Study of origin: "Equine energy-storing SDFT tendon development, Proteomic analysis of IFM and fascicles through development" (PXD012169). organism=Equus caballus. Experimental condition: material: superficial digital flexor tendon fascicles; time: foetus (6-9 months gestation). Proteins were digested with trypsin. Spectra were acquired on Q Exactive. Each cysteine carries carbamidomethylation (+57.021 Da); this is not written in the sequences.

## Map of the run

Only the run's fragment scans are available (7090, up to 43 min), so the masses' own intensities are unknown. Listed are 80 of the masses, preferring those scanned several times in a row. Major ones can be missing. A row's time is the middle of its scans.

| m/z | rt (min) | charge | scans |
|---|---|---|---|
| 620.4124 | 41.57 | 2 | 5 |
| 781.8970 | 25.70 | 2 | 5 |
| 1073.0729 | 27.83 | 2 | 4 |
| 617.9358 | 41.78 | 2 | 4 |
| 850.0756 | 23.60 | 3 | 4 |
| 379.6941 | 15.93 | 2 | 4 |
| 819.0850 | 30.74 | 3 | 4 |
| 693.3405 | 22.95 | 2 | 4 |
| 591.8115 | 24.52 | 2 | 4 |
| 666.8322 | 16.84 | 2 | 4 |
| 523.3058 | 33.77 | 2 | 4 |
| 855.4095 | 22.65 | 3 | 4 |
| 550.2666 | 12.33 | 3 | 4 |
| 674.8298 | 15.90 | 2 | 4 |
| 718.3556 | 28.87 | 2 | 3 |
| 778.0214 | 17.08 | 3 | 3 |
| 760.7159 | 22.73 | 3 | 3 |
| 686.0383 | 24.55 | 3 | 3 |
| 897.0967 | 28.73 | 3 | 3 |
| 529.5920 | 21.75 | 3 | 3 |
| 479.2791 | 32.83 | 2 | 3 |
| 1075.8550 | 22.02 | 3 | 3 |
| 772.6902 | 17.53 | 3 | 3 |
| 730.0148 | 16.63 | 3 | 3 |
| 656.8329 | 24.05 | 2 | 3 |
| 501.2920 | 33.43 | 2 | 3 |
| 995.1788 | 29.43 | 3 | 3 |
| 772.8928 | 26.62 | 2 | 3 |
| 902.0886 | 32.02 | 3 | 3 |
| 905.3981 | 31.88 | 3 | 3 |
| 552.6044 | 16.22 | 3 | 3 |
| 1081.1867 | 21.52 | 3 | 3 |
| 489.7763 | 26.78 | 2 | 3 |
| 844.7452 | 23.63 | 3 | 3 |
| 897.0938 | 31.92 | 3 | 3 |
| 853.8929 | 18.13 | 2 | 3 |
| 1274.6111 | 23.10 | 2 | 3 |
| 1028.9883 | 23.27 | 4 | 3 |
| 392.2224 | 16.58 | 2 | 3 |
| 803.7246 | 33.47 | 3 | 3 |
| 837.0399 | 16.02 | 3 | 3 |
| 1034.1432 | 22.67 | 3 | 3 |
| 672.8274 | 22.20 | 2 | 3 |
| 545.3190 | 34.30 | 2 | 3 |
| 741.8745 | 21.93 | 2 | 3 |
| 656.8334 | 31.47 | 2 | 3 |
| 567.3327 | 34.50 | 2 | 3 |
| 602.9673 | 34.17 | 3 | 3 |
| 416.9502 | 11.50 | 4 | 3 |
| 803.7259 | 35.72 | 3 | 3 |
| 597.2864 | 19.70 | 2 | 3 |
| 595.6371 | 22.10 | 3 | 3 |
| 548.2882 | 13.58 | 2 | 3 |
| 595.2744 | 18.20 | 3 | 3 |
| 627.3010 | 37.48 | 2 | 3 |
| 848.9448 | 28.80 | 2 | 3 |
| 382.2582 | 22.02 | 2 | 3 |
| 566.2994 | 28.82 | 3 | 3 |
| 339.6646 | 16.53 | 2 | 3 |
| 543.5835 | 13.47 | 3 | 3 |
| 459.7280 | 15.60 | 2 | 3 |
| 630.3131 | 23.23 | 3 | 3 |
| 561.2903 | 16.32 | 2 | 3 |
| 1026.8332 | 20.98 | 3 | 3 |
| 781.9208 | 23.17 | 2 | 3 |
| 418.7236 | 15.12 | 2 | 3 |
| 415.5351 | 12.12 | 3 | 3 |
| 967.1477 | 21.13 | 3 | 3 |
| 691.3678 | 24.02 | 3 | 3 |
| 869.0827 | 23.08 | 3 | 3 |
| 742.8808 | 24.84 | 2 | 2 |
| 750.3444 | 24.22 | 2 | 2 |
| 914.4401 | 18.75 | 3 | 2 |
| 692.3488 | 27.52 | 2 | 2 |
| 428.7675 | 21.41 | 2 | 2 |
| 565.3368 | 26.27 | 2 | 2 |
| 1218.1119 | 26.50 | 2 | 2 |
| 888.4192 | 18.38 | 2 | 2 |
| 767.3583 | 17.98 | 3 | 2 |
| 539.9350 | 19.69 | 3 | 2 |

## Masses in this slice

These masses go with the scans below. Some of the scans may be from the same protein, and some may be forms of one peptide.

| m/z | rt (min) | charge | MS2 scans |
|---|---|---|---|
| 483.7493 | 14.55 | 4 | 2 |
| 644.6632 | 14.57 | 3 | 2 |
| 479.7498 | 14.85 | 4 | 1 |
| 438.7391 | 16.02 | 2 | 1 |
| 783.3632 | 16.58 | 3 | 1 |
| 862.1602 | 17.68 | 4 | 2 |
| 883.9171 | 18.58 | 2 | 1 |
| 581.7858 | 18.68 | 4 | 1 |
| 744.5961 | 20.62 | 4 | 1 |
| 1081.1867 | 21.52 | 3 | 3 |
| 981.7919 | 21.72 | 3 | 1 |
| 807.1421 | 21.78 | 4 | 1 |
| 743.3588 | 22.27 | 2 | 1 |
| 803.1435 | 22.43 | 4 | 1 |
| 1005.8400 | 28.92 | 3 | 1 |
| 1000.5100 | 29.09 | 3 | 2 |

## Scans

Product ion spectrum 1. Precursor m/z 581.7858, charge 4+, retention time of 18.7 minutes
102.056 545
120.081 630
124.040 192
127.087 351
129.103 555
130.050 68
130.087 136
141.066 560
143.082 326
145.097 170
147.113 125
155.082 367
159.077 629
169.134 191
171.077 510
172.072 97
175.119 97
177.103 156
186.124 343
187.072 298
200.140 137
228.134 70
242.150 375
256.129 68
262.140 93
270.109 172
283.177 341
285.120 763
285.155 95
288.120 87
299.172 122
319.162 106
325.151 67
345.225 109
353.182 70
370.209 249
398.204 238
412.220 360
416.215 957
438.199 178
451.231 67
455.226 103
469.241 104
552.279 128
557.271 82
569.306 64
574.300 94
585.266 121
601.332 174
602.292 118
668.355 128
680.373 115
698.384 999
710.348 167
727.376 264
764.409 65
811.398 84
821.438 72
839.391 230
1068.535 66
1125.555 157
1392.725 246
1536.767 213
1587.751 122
Marked peaks: 147.11 = y1 +K | 262.14 = y2 +D | 319.16 = y3 +G | 416.22 = y4 +P | 601.33 = y6 +GK | 698.38 = y7 +P | 1068.54 = y11 | 1125.56 = y12 +G | 1536.77 = y16 | 187.07 = b2 +GE | 129.10 = y1-H2O | 130.09 = y1-NH3 | 398.20 = y4-H2O | 680.37 = y7-H2O | 159.08 = a2 | 270.11 = internal PGD | 283.18 = internal KGP | 285.12 = internal P[Oxidation]GN | 285.16 = internal GNI | 299.17 = internal GP[Oxidation]K | 370.21 = internal KGPS | 412.22 = internal P[Oxidation]GP[Oxidation]K | 455.23 = internal P[Oxidation]GNIG | 469.24 = internal P[Oxidation]GP[Oxidation]KG | 552.28 = internal PGKPGD | 602.29 = internal P[Oxidation]GNIGF | 102.06 = imm E | 120.08 = imm F
ID: GEP[Oxidation]GNIGFP[Oxidation]GP[Oxidation]KGPSGEPGKPGDK (35%); or other (65%)
From: Collagen type I alpha 2 chain (COL1A2, F6RTI8), if the peptide is right

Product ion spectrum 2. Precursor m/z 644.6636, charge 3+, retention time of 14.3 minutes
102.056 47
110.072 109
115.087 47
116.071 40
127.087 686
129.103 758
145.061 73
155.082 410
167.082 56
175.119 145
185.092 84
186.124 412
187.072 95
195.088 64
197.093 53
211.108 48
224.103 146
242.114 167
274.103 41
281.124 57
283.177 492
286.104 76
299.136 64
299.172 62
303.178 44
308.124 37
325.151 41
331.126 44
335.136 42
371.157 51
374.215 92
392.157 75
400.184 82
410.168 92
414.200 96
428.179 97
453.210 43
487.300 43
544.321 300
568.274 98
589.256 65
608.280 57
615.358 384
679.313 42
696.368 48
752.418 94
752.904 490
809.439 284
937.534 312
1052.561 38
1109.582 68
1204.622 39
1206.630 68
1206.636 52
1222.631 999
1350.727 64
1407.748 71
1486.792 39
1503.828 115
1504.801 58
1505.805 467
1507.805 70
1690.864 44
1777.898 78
Marked peaks: 175.12 = y1 +R | 303.18 = y3 +GA | 374.22 = y4 +A | 487.30 = y5 +L | 544.32 = y6 +G | 615.36 = y7 +A | 752.42 = y8 +H | 809.44 = y9 +G | 937.53 = y10 +K | 1052.56 = y11 +D | 1109.58 = y12 +G | 1222.63 = y13 +P[Oxidation] | 1350.73 = y14 +K | 1407.75 = y15 +G | 1504.80 = y16 +P | 752.90 = y16^2+ | 1690.86 = y18 +GE | 1777.90 = y19 +S | 155.08 = b2 +GP | 242.11 = b3 +S | 299.14 = b4 +G | 428.18 = b5 +E | 1204.62 = y13-H2O | 1486.79 = y16-H2O | 224.10 = b3-H2O | 281.12 = b4-H2O | 410.17 = b5-H2O | 127.09 = a2 | 400.18 = a5 | 145.06 = internal SG | 167.08 = internal PS-H2O | 185.09 = internal PS | 186.12 = internal GK | 187.07 = internal GE | 195.09 = internal GH | 274.10 = internal SGE | 283.18 = internal PGK | 286.10 = internal P[Oxidation]GD | 299.17 = internal GKP[Oxidation] | 371.16 = internal PSGE | 414.20 = internal KP[Oxidation]GD | 568.27 = internal PGKP[Oxidation]GD | 608.28 = internal P[Oxidation]GDKGH | 102.06 = imm E | 110.07 = imm H
ID: GPSGEPGKP[Oxidation]GDKGHAGLAGAR (70%); or other (30%)
From: Collagen type I alpha 2 chain (COL1A2, F6RTI8), if the peptide is right

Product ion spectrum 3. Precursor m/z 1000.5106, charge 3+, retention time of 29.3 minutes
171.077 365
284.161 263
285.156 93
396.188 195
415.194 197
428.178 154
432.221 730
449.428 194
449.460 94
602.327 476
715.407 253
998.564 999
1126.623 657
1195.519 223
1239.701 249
Marked peaks: 432.22 = y4 | 602.33 = y6 +GL | 715.41 = y7 +L | 998.56 = y10 +P[Oxidation]GI | 1126.62 = y12 +GA | 1239.70 = y13 +L | 428.18 = b5 | 1195.52 = b14 | 415.19 = y4-NH3 | 171.08 = internal P[Oxidation]G | 284.16 = internal P[Oxidation]GI | 396.19 = internal P[Oxidation]GPQ
ID: GPSGEP[Oxidation]GTAGPP[Oxidation]GTP[Oxidation]GPQGLLGAP[Oxidation]GILGLP[Oxidation]GSR (30%); or other (70%)
From: Collagen type I alpha 2 chain (COL1A2, F6RTI8), if the peptide is right

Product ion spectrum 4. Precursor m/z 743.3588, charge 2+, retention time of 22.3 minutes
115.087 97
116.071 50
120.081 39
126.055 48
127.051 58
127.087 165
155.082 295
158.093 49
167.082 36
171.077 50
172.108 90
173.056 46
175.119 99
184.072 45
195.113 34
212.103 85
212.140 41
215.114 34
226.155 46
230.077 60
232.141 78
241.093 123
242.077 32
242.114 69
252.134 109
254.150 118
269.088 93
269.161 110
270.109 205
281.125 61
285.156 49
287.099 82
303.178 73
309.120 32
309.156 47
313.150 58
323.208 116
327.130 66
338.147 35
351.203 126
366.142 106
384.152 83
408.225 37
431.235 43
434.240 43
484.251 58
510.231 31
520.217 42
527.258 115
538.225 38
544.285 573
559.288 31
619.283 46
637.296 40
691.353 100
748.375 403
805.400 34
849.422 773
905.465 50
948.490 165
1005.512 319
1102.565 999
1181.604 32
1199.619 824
Marked peaks: 175.12 = y1 +R | 232.14 = y2 +G | 303.18 = y3 +A | 431.24 = y5 +GA | 544.29 = y6 +P[Oxidation] | 691.35 = y7 +F | 748.38 = y8 +G | 849.42 = y9 +T | 948.49 = y10 +V | 1005.51 = y11 +G | 1102.57 = y12 +P | 1199.62 = y13 +P | 173.06 = b2 +GD | 230.08 = b3 +G | 287.10 = b4 +G | 384.15 = b5 +P | 538.23 = b7 +PG | 637.30 = b8 +V | 158.09 = y1-NH3 | 215.11 = y2-NH3 | 527.26 = y6-NH3 | 1181.60 = y13-H2O | 269.09 = b4-H2O | 366.14 = b5-H2O | 520.22 = b7-H2O | 619.28 = b8-H2O | 510.23 = a7 | 127.09 = internal GP-CO | 155.08 = internal GP | 171.08 = internal P[Oxidation]G | 195.11 = internal PP | 212.10 = internal GGP | 242.11 = internal P[Oxidation]GA | 252.13 = internal GPP | 254.15 = internal PGV | 309.16 = internal GGPP | 313.15 = internal P[Oxidation]GAA | 327.13 = internal DGGP | 351.20 = internal PPGV | 559.29 = internal PGVTGF | 120.08 = imm F
ID: GDGGPPGVTGFP[Oxidation]GAAGR (90%)
From: Collagen type I alpha 2 chain (COL1A2, F6RTI8)

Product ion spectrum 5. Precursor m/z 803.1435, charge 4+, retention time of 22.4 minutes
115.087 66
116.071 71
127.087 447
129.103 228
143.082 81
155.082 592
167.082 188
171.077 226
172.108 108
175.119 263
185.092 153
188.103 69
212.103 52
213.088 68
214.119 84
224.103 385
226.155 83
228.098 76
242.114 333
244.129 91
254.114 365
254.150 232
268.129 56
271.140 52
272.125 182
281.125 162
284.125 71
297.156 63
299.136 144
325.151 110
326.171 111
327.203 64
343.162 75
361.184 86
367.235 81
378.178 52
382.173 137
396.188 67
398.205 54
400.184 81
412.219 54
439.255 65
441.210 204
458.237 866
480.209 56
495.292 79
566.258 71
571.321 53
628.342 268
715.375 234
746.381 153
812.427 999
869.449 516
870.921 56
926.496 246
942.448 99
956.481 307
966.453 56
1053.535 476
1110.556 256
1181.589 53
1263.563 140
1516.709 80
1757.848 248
Marked peaks: 175.12 = y1 +R | 361.18 = y3 +GE | 458.24 = y4 +P | 571.32 = y5 +L | 628.34 = y6 +G | 715.38 = y7 +S | 812.43 = y8 +P | 869.45 = y9 +G | 956.48 = y10 +S | 1053.54 = y11 +P | 1110.56 = y12 +G | 1181.59 = y13 +A | 155.08 = b2 +GP | 242.11 = b3 +S | 299.14 = b4 +G | 396.19 = b5 +P | 566.26 = b7 +P[Oxidation]G | 1263.56 = b14 | 1516.71 = b17 +PGV | 1757.85 = b20 +LGA | 441.21 = y4-NH3 | 398.21 = y8-NH3^2+ | 224.10 = b3-H2O | 281.13 = b4-H2O | 378.18 = b5-H2O | 870.92 = b20-NH3^2+ | 127.09 = a2 | 214.12 = a3 | 271.14 = a4 | 143.08 = internal P[Oxidation]G-CO | 167.08 = internal PS-H2O | 171.08 = internal P[Oxidation]G | 185.09 = internal PS | 213.09 = internal PD | 254.11 = internal P[Oxidation]GT-H2O | 254.15 = internal PGV | 268.13 = internal GPP[Oxidation] | 272.13 = internal P[Oxidation]GT | 284.13 = internal GEP | 325.15 = internal GPP[Oxidation]G | 327.20 = internal GVLG | 343.16 = internal AP[Oxidation]GT | 367.24 = internal PGVL | 400.18 = internal P[Oxidation]GTAG | 412.22 = internal KGEP | 480.21 = internal PP[Oxidation]GPD | 495.29 = internal PGVLGA
ID: GPSGPP[Oxidation]GPDGNKGEPGVLGAP[Oxidation]GTAGPSGPSGLPGER (70%); or other (30%)
From: Collagen type I alpha 2 chain (COL1A2, F6RTI8), if the peptide is right

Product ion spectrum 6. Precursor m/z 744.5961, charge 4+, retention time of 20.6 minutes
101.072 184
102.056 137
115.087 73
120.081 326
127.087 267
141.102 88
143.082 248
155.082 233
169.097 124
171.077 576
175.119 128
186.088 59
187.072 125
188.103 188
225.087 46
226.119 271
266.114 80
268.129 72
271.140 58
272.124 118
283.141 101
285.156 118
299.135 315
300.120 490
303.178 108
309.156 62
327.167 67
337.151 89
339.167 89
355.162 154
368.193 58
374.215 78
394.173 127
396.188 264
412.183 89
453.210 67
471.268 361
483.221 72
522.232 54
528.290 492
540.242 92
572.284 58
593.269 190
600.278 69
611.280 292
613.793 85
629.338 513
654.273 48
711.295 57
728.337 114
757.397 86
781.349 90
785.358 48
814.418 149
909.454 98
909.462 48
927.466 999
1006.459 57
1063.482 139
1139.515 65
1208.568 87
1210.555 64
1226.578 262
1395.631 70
Marked peaks: 175.12 = y1 +R | 303.18 = y3 +GA | 374.22 = y4 +A | 471.27 = y5 +P | 528.29 = y6 +G | 629.34 = y7 +T | 757.40 = y8 +Q | 814.42 = y9 +G | 927.47 = y10 +P[Oxidation] | 1226.58 = y13 +P[Oxidation]GE | 613.79 = y13^2+ | 155.08 = b2 +GP | 268.13 = b3 +P[Oxidation] | 396.19 = b5 +GA | 483.22 = b6 +S | 540.24 = b7 +G | 611.28 = b8 +A | 781.35 = b10 +P[Oxidation]G | 1006.46 = b12 +PQ | 1063.48 = b13 +G | 1210.56 = b14 +F | 1395.63 = b16 +QG | 909.45 = y10-H2O | 1208.57 = y13-H2O | 522.23 = b7-H2O | 593.27 = b8-H2O | 127.09 = a2 | 368.19 = a5 | 141.10 = internal PA-CO | 143.08 = internal P[Oxidation]G-CO | 169.10 = internal PA | 171.08 = internal P[Oxidation]G | 186.09 = internal QG | 187.07 = internal GE | 226.12 = internal PQ | 283.14 = internal GPQ | 299.14 = internal P[Oxidation]GQ | 300.12 = internal GEP[Oxidation] | 327.17 = internal TGPA | 339.17 = internal PP[Oxidation]GA | 355.16 = internal PAGE | 453.21 = internal P[Oxidation]GPQG | 600.28 = internal P[Oxidation]GPQGF | 101.07 = imm Q | 102.06 = imm E | 120.08 = imm F
ID: GPP[Oxidation]GASGAP[Oxidation]GPQGFQGPAGEP[Oxidation]GEP[Oxidation]GQTGPAGAR (70%); or other (30%)
From: Collagen type I alpha 2 chain (COL1A2, F6RTI8), if the peptide is right

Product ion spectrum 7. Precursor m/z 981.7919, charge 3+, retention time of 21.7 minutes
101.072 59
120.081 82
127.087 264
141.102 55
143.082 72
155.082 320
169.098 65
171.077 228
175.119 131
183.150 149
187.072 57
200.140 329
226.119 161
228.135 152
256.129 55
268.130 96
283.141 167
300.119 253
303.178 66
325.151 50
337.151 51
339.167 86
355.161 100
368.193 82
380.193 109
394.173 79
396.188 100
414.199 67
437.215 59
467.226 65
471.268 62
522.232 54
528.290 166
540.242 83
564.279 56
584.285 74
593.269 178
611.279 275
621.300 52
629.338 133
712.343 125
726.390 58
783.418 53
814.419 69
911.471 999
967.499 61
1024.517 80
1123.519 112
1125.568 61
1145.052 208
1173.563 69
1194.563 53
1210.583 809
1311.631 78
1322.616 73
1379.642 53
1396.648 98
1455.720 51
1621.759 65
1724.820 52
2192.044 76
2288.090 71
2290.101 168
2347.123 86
Marked peaks: 175.12 = y1 +R | 303.18 = y3 +GA | 471.27 = y5 +PA | 528.29 = y6 +G | 629.34 = y7 +T | 814.42 = y9 +GQ | 911.47 = y10 +P | 1210.58 = y13 +P[Oxidation]GE | 1396.65 = y15 +GE | 1621.76 = y18 +GPA | 155.08 = b2 +GP | 268.13 = b3 +P[Oxidation] | 325.15 = b4 +G | 396.19 = b5 +A | 540.24 = b7 +SG | 611.28 = b8 +A | 1194.56 = b14 | 1322.62 = b15 +Q | 1379.64 = b16 +G | 522.23 = b7-H2O | 593.27 = b8-H2O | 127.09 = a2 | 368.19 = a5 | 141.10 = internal AP-CO | 143.08 = internal P[Oxidation]G-CO | 169.10 = internal AP | 171.08 = internal P[Oxidation]G | 187.07 = internal GE | 226.12 = internal PQ | 256.13 = internal TGP | 283.14 = internal GPQ | 300.12 = internal GEP[Oxidation] | 339.17 = internal PP[Oxidation]GA | 355.16 = internal PAGE | 380.19 = internal PGPQ | 437.22 = internal PGPQG | 584.29 = internal PGPQGF | 101.07 = imm Q | 120.08 = imm F
ID: GPP[Oxidation]GASGAPGPQGFQGPAGEP[Oxidation]GEPGQTGPAGAR (65%); or other (35%)
From: Collagen type I alpha 2 chain (COL1A2, F6RTI8), if the peptide is right

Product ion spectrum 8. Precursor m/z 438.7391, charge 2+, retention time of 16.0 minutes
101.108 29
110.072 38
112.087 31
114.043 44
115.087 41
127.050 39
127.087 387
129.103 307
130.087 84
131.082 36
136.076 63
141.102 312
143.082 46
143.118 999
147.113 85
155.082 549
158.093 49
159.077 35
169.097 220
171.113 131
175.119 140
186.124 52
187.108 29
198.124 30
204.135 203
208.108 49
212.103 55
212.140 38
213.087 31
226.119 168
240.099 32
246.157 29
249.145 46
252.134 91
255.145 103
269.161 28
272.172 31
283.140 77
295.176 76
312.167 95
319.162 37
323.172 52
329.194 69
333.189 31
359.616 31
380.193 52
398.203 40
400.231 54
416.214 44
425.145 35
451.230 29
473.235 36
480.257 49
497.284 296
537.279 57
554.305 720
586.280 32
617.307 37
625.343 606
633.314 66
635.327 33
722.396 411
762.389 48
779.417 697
Marked peaks: 175.12 = y1 +R | 272.17 = y2 +P | 329.19 = y3 +G | 400.23 = y4 +A | 497.28 = y5 +P | 249.15 = y5^2+ | 554.31 = y6 +G | 625.34 = y7 +A | 722.40 = y8 +P | 779.42 = y9 +G | 155.08 = b2 +PG | 252.13 = b3 +P | 323.17 = b4 +A | 380.19 = b5 +G | 158.09 = y1-NH3 | 255.15 = y2-NH3 | 312.17 = y3-NH3 | 480.26 = y5-NH3 | 537.28 = y6-NH3 | 762.39 = y9-NH3 | 127.09 = a2 | 295.18 = a4 | 141.10 = internal PA-CO | 169.10 = internal PA | 226.12 = internal GPA | 283.14 = internal GPAG | 451.23 = internal PAGPAG | 112.09 = imm R-NH3
ID: PGPAGPAGPR (99%)
From: Collagen type I alpha 2 chain (COL1A2, F6RTI8)

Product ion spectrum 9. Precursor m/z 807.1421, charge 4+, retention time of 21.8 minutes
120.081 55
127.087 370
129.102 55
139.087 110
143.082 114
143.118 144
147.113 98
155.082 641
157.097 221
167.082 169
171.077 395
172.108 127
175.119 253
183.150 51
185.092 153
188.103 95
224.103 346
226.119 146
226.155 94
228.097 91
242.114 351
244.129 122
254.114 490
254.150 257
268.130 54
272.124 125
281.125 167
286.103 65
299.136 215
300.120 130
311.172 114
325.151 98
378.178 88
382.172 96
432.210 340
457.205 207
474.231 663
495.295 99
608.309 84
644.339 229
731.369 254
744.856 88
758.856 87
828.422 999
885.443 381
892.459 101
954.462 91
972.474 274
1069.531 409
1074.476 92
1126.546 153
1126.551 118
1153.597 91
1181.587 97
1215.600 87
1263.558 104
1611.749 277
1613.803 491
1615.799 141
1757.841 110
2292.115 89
Marked peaks: 175.12 = y1 +R | 474.23 = y4 +P[Oxidation]GE | 644.34 = y6 +GL | 731.37 = y7 +S | 828.42 = y8 +P | 885.44 = y9 +G | 972.47 = y10 +S | 1069.53 = y11 +P | 1126.55 = y12 +G | 155.08 = b2 +GP | 242.11 = b3 +S | 299.14 = b4 +G | 1263.56 = b14 | 758.86 = b17^2+ +PGV | 1757.84 = b20 +LGA | 457.21 = y4-NH3 | 954.46 = y10-H2O | 1215.60 = y27-H2O^2+ | 224.10 = b3-H2O | 281.13 = b4-H2O | 378.18 = b5-H2O | 127.09 = a2 | 129.10 = internal GV-CO | 143.08 = internal P[Oxidation]G-CO | 157.10 = internal GV | 167.08 = internal PS-H2O | 171.08 = internal P[Oxidation]G | 185.09 = internal PS | 226.12 = internal AGP | 254.11 = internal P[Oxidation]GT-H2O | 254.15 = internal PGV | 268.13 = internal GPP[Oxidation] | 272.12 = internal P[Oxidation]GT | 300.12 = internal P[Oxidation]GE | 325.15 = internal GPP[Oxidation]G | 495.30 = internal PGVLGA
ID: GPSGPP[Oxidation]GPDGNKGEPGVLGAP[Oxidation]GTAGPSGPSGLP[Oxidation]GER (30%); or other (70%)
From: Collagen type I alpha 2 chain (COL1A2, F6RTI8), if the peptide is right

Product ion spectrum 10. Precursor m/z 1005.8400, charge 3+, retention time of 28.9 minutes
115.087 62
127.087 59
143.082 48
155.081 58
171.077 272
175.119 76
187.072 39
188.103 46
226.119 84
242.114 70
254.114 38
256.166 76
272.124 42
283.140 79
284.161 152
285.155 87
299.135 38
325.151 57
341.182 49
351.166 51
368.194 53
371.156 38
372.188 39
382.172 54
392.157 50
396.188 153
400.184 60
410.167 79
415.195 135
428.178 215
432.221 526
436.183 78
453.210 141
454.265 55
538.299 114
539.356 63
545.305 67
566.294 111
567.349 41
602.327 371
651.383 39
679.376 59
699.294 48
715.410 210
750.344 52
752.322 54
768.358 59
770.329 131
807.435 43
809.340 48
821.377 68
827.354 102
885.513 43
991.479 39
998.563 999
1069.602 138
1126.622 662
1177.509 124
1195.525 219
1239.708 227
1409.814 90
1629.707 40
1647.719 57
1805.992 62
Marked peaks: 175.12 = y1 +R | 432.22 = y4 +P[Oxidation]GS | 545.31 = y5 +L | 602.33 = y6 +G | 715.41 = y7 +L | 885.51 = y9 +GI | 998.56 = y10 +P[Oxidation] | 1069.60 = y11 +A | 1126.62 = y12 +G | 1239.71 = y13 +L | 1409.81 = y15 +GL | 155.08 = b2 +GP | 242.11 = b3 +S | 299.14 = b4 +G | 428.18 = b5 +E | 699.29 = b8 +P[Oxidation]GT | 770.33 = b9 +A | 827.35 = b10 +G | 1195.53 = b14 | 415.20 = y4-NH3 | 410.17 = b5-H2O | 752.32 = b9-H2O | 809.34 = b10-H2O | 1177.51 = b14-H2O | 127.09 = a2 | 400.18 = a5 | 143.08 = internal P[Oxidation]G-CO | 171.08 = internal P[Oxidation]G | 187.07 = internal GE | 226.12 = internal AGP | 254.11 = internal P[Oxidation]GT-H2O | 272.12 = internal P[Oxidation]GT | 284.16 = internal P[Oxidation]GI | 325.15 = internal GPP[Oxidation]G | 341.18 = internal GLP[Oxidation]G | 371.16 = internal PSGE | 454.27 = internal P[Oxidation]GILG | 567.35 = internal P[Oxidation]GILGL
ID: GPSGEP[Oxidation]GTAGPP[Oxidation]GTP[Oxidation]GP[Oxidation]QGLLGAP[Oxidation]GILGLP[Oxidation]GSR (65%); or other (35%)
From: Collagen type I alpha 2 chain (COL1A2, F6RTI8), if the peptide is right

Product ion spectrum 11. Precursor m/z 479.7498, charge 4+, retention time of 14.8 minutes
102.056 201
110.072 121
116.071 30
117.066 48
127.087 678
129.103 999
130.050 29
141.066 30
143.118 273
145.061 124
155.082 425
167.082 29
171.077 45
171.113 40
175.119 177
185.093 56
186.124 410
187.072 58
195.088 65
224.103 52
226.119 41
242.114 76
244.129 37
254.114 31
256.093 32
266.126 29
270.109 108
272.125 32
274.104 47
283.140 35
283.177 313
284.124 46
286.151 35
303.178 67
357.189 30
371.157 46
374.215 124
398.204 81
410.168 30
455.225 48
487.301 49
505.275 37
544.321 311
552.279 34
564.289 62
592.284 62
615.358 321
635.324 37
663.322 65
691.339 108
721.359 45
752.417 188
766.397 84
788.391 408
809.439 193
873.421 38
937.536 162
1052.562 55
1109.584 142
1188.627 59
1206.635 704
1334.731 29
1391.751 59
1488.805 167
Marked peaks: 175.12 = y1 +R | 303.18 = y3 +GA | 374.22 = y4 +A | 487.30 = y5 +L | 544.32 = y6 +G | 615.36 = y7 +A | 752.42 = y8 +H | 809.44 = y9 +G | 937.54 = y10 +K | 1052.56 = y11 +D | 1109.58 = y12 +G | 1206.64 = y13 +P | 1334.73 = y14 +K | 1391.75 = y15 +G | 1488.81 = y16 +P | 155.08 = b2 +GP | 242.11 = b3 +S | 286.15 = y3-NH3 | 357.19 = y4-NH3 | 1188.63 = y13-H2O | 224.10 = b3-H2O | 410.17 = b5-H2O | 127.09 = a2 | 117.07 = internal SG-CO | 143.12 = internal GL-CO | 145.06 = internal SG | 167.08 = internal PS-H2O | 171.11 = internal GL | 185.09 = internal PS | 186.12 = internal GK | 187.07 = internal GE | 195.09 = internal GH | 244.13 = internal DK | 256.09 = internal SGE-H2O | 266.13 = internal GHA | 270.11 = internal PGD | 274.10 = internal SGE | 283.18 = internal PGK | 284.12 = internal GEP | 371.16 = internal PSGE | 398.20 = internal KPGD | 455.23 = internal PGDKG | 552.28 = internal PGKPGD | 592.28 = internal PGDKGH | 102.06 = imm E | 110.07 = imm H
ID: GPSGEPGKPGDKGHAGLAGAR (99%)
From: Collagen type I alpha 2 chain (COL1A2, F6RTI8)

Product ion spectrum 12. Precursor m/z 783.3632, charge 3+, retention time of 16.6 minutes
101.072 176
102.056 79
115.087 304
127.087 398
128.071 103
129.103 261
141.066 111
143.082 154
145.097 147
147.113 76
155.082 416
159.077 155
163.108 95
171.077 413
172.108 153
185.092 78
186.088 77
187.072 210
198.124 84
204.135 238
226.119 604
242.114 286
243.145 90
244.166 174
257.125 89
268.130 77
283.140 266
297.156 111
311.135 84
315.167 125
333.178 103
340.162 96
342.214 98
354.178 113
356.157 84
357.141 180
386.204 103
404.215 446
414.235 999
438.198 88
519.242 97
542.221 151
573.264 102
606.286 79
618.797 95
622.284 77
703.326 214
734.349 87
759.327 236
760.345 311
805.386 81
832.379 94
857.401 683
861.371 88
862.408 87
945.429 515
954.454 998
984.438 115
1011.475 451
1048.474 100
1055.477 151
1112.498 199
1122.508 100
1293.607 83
Marked peaks: 147.11 = y1 +K | 204.14 = y2 +G | 333.18 = y3 +E | 519.24 = y5 +GE | 703.33 = y7 +PS | 760.35 = y8 +G | 857.40 = y9 +P | 954.45 = y10 +P | 1011.48 = y11 +G | 618.80 = y13^2+ +PQ | 1293.61 = y14 +G | 187.07 = b2 +GE | 573.26 = b6 | 759.33 = b8 +GE | 984.44 = b11 +PGA | 1055.48 = b12 +A | 1112.50 = b13 +G | 129.10 = y1-H2O | 315.17 = y3-H2O | 1122.51 = y12-NH3 | 159.08 = a2 | 226.12 = internal PGA | 242.11 = internal GPS | 257.13 = internal GAAG | 283.14 = internal GPQ | 297.16 = internal PGAA | 340.16 = internal GPQG | 354.18 = internal AGPQ | 101.07 = imm Q | 102.06 = imm E
ID: GESGNKGEPGAAGPQGPPGPSGEEGK (99%)
From: Collagen type I alpha 2 chain (COL1A2, F6RTI8)

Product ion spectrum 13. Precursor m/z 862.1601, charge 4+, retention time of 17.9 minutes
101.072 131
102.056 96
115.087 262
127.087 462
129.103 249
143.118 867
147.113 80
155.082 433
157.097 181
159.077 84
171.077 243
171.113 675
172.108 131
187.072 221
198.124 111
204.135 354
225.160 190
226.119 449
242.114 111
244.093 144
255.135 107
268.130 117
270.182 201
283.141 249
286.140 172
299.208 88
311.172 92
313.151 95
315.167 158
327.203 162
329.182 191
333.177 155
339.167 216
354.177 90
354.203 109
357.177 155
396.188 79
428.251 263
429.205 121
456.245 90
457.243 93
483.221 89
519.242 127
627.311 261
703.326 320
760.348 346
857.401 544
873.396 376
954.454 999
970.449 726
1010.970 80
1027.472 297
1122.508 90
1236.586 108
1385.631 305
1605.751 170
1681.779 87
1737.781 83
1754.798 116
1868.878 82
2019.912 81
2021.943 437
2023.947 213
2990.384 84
Marked peaks: no ion series assigned
ID: unassigned

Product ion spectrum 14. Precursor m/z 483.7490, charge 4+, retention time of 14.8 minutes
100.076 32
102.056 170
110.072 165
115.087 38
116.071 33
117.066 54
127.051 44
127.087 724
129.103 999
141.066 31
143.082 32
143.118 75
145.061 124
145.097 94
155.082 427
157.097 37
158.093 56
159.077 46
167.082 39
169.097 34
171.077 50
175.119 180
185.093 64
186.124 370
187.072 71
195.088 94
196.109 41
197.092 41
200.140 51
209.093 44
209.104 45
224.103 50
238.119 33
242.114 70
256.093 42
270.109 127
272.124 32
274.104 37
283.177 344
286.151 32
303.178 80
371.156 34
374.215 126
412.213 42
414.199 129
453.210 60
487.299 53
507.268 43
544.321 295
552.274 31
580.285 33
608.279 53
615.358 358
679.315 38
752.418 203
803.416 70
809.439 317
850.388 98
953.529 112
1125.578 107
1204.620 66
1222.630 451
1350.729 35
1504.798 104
Marked peaks: no ion series assigned
ID: not identified

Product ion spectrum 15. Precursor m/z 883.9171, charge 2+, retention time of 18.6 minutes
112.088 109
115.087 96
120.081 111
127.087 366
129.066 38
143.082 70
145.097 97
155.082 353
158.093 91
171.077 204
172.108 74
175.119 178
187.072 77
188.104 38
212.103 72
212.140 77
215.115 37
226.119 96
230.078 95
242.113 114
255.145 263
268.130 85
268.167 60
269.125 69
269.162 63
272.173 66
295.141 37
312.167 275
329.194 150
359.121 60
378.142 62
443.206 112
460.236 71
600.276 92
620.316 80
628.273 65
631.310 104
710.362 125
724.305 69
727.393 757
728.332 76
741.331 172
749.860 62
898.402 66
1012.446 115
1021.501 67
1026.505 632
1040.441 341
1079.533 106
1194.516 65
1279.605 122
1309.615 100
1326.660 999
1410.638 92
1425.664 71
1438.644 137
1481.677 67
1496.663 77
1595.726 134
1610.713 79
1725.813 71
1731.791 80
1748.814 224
Marked peaks: 175.12 = y1 +R | 272.17 = y2 +P | 329.19 = y3 +G | 460.24 = y4 +M | 727.39 = y7 +PGL | 1026.51 = y10 +P[Oxidation]GE | 620.32 = y12^2+ +GR | 1326.66 = y13 +S | 749.86 = y15^2+ +GD | 155.08 = b2 +GP | 269.13 = b3 +N | 741.33 = b8 | 1040.44 = b11 +P[Oxidation]GE | 1194.52 = b13 +PG | 1438.64 = b15 +LM | 158.09 = y1-NH3 | 255.15 = y2-NH3 | 312.17 = y3-NH3 | 443.21 = y4-NH3 | 710.36 = y7-NH3 | 1481.68 = y15-NH3 | 1595.73 = y16-NH3 | 724.31 = b8-NH3 | 127.09 = a2 | 1012.45 = a11 | 1410.64 = a15 | 143.08 = internal P[Oxidation]G-CO | 171.08 = internal P[Oxidation]G | 187.07 = internal GE | 212.10 = internal PN | 268.17 = internal PGL | 112.09 = imm R-NH3
ID: GPNGDSGRP[Oxidation]GEPGLMGPR (70%); or other (30%)
From: Collagen type I alpha 2 chain (COL1A2, F6RTI8), if the peptide is right

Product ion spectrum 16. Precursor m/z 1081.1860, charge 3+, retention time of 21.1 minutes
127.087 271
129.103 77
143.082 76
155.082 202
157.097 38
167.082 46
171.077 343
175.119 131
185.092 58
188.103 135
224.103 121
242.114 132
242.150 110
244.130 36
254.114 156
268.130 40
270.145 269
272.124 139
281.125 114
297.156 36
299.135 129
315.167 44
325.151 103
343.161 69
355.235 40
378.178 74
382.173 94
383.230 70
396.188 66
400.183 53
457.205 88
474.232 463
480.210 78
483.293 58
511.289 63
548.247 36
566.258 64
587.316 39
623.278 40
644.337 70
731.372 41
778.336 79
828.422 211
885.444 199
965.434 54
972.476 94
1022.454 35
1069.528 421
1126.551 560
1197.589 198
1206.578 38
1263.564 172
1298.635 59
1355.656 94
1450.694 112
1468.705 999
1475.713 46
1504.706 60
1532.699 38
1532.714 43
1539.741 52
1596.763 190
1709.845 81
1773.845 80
Marked peaks: 175.12 = y1 +R | 474.23 = y4 +P[Oxidation]GE | 587.32 = y5 +L | 644.34 = y6 +G | 731.37 = y7 +S | 828.42 = y8 +P | 885.44 = y9 +G | 972.48 = y10 +S | 1069.53 = y11 +P | 1126.55 = y12 +G | 1197.59 = y13 +A | 1298.64 = y14 +T | 1355.66 = y15 +G | 1468.71 = y16 +P[Oxidation] | 1539.74 = y17 +A | 1596.76 = y18 +G | 1709.85 = y19 +L | 155.08 = b2 +GP | 242.11 = b3 +S | 299.14 = b4 +G | 396.19 = b5 +P | 566.26 = b7 +P[Oxidation]G | 778.34 = b9 +PD | 1263.56 = b14 | 1532.70 = b17 +P[Oxidation]GV | 1773.85 = b20 +LGA | 457.21 = y4-NH3 | 1450.69 = y16-H2O | 224.10 = b3-H2O | 281.13 = b4-H2O | 378.18 = b5-H2O | 548.25 = b7-H2O | 623.28 = b14-H2O^2+ | 127.09 = a2 | 1504.71 = a17 | 129.10 = internal GV-CO | 143.08 = internal P[Oxidation]G-CO | 157.10 = internal GV | 167.08 = internal PS-H2O | 171.08 = internal P[Oxidation]G | 185.09 = internal PS | 242.15 = internal LGA | 254.11 = internal P[Oxidation]GT-H2O | 268.13 = internal GPP[Oxidation] | 270.15 = internal P[Oxidation]GV | 272.12 = internal P[Oxidation]GT | 297.16 = internal KGE-H2O | 315.17 = internal KGE | 325.15 = internal GPP[Oxidation]G | 343.16 = internal AP[Oxidation]GT | 383.23 = internal P[Oxidation]GVL | 400.18 = internal P[Oxidation]GTAG | 480.21 = internal PP[Oxidation]GPD | 511.29 = internal P[Oxidation]GVLGA
ID: GPSGPP[Oxidation]GPDGNKGEP[Oxidation]GVLGAP[Oxidation]GTAGPSGPSGLP[Oxidation]GER (75%); or other (25%)
From: Collagen type I alpha 2 chain (COL1A2, F6RTI8), if the peptide is right

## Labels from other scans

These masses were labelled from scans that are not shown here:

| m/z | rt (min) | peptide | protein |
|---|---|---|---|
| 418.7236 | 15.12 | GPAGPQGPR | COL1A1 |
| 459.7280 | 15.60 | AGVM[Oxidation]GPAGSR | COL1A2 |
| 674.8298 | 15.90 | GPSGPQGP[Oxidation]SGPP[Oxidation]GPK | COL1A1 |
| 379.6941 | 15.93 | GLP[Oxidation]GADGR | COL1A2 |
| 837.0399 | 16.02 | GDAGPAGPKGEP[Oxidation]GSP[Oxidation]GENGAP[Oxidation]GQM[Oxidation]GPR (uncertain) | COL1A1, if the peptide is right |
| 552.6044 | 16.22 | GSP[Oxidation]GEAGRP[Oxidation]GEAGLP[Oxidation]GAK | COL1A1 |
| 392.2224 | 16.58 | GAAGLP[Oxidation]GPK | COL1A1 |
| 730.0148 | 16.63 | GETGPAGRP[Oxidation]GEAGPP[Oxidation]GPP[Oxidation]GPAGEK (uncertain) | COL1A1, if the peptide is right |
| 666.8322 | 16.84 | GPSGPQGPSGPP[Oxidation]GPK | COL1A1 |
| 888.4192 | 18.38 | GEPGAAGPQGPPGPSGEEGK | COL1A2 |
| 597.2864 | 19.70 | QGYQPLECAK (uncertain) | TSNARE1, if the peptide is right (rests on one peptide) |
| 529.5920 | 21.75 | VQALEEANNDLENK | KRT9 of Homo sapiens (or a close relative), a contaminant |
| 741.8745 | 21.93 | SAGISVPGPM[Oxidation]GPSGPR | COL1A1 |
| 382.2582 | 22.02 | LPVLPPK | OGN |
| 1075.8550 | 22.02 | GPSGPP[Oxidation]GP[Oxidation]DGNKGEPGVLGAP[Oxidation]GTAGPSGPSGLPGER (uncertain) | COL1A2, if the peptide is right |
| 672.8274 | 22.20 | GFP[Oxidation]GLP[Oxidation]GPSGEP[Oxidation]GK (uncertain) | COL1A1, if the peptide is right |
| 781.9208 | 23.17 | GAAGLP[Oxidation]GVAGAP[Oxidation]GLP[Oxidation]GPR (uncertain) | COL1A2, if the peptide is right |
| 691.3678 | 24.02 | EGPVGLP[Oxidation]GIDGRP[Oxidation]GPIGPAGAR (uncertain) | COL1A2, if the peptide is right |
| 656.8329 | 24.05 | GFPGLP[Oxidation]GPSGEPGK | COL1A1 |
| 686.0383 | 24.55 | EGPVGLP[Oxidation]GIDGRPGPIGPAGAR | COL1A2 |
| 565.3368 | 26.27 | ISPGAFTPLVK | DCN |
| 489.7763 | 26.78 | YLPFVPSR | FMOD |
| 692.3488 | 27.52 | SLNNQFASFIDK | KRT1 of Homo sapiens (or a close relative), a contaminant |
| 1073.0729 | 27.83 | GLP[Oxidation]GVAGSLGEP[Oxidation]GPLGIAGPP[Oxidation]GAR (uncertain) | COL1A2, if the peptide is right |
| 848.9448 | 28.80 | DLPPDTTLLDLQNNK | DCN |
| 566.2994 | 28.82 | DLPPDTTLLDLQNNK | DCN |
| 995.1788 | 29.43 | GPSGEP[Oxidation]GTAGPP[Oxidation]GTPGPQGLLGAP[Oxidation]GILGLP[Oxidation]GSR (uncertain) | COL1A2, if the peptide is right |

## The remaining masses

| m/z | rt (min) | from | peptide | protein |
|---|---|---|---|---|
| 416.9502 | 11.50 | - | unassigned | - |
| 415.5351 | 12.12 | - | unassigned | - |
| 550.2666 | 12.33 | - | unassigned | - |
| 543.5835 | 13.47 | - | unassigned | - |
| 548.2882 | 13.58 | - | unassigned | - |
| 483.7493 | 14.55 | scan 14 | unassigned | - |
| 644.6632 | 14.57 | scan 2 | GPSGEPGKP[Oxidation]GDKGHAGLAGAR (uncertain) | COL1A2, if the peptide is right |
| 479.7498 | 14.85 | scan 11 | GPSGEPGKPGDKGHAGLAGAR | COL1A2 |
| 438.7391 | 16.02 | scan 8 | PGPAGPAGPR | COL1A2 |
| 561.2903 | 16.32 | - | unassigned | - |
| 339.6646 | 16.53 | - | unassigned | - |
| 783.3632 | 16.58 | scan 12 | GESGNKGEPGAAGPQGPPGPSGEEGK | COL1A2 |
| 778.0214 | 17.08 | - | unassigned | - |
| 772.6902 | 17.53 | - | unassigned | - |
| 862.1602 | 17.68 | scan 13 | unassigned | - |
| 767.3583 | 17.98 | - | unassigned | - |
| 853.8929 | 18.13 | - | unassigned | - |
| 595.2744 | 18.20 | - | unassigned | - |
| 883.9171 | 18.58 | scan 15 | GPNGDSGRP[Oxidation]GEPGLMGPR (uncertain) | COL1A2, if the peptide is right |
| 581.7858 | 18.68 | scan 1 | GEP[Oxidation]GNIGFP[Oxidation]GP[Oxidation]KGPSGEPGKPGDK (only a guess) | COL1A2, if the peptide is right |
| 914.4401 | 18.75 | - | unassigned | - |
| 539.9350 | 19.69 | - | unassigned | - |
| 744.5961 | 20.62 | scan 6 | GPP[Oxidation]GASGAP[Oxidation]GPQGFQGPAGEP[Oxidation]GEP[Oxidation]GQTGPAGAR (uncertain) | COL1A2, if the peptide is right |
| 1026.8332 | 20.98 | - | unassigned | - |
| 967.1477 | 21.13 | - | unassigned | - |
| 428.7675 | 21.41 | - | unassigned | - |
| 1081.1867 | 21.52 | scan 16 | GPSGPP[Oxidation]GPDGNKGEP[Oxidation]GVLGAP[Oxidation]GTAGPSGPSGLP[Oxidation]GER (uncertain) | COL1A2, if the peptide is right |
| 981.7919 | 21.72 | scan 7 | GPP[Oxidation]GASGAPGPQGFQGPAGEP[Oxidation]GEPGQTGPAGAR (uncertain) | COL1A2, if the peptide is right |
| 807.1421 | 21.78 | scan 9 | GPSGPP[Oxidation]GPDGNKGEPGVLGAP[Oxidation]GTAGPSGPSGLP[Oxidation]GER (only a guess) | COL1A2, if the peptide is right |
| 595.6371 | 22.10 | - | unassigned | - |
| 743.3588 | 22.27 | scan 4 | GDGGPPGVTGFP[Oxidation]GAAGR | COL1A2 |
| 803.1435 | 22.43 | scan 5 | GPSGPP[Oxidation]GPDGNKGEPGVLGAP[Oxidation]GTAGPSGPSGLPGER (uncertain) | COL1A2, if the peptide is right |
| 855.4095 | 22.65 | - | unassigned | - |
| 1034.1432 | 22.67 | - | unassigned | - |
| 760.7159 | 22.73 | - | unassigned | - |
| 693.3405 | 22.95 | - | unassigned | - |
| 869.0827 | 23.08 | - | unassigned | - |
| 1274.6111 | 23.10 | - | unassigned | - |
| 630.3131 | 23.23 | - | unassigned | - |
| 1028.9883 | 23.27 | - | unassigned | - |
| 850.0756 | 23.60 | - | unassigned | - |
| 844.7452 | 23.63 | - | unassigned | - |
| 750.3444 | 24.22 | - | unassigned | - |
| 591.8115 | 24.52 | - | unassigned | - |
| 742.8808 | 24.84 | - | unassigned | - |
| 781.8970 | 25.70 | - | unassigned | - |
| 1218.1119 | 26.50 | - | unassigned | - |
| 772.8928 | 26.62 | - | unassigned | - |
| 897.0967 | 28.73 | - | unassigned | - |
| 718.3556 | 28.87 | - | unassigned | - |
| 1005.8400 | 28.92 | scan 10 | GPSGEP[Oxidation]GTAGPP[Oxidation]GTP[Oxidation]GP[Oxidation]QGLLGAP[Oxidation]GILGLP[Oxidation]GSR (uncertain) | COL1A2, if the peptide is right |
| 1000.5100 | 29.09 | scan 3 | GPSGEP[Oxidation]GTAGPP[Oxidation]GTP[Oxidation]GPQGLLGAP[Oxidation]GILGLP[Oxidation]GSR (only a guess) | COL1A2, if the peptide is right |
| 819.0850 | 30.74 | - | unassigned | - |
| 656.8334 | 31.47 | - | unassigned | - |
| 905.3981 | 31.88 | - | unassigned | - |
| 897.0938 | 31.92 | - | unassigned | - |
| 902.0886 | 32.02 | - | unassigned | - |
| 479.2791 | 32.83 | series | probably an ethoxylated polymer, in a series with steps of C2H4O | - |
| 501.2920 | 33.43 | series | probably an ethoxylated polymer, in a series with steps of C2H4O | - |
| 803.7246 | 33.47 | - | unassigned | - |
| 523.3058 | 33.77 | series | probably an ethoxylated polymer, in a series with steps of C2H4O | - |
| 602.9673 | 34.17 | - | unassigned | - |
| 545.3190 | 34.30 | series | probably an ethoxylated polymer, in a series with steps of C2H4O | - |
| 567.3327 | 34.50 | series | probably an ethoxylated polymer, in a series with steps of C2H4O | - |
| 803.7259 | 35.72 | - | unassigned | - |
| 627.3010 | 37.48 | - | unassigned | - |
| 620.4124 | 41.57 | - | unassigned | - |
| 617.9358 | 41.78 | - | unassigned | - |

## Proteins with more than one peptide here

- Scans 4, 8, 11 and 12: 4 peptides of Collagen type I alpha 2 chain (COL1A2, F6RTI8). These scans cover residues 271-280, 353-378, 497-517 and 776-792 of its 1364 residues. Scans 1, 2, 3, 5, 6, 7, 9, 10, 15 and 16 may belong here too.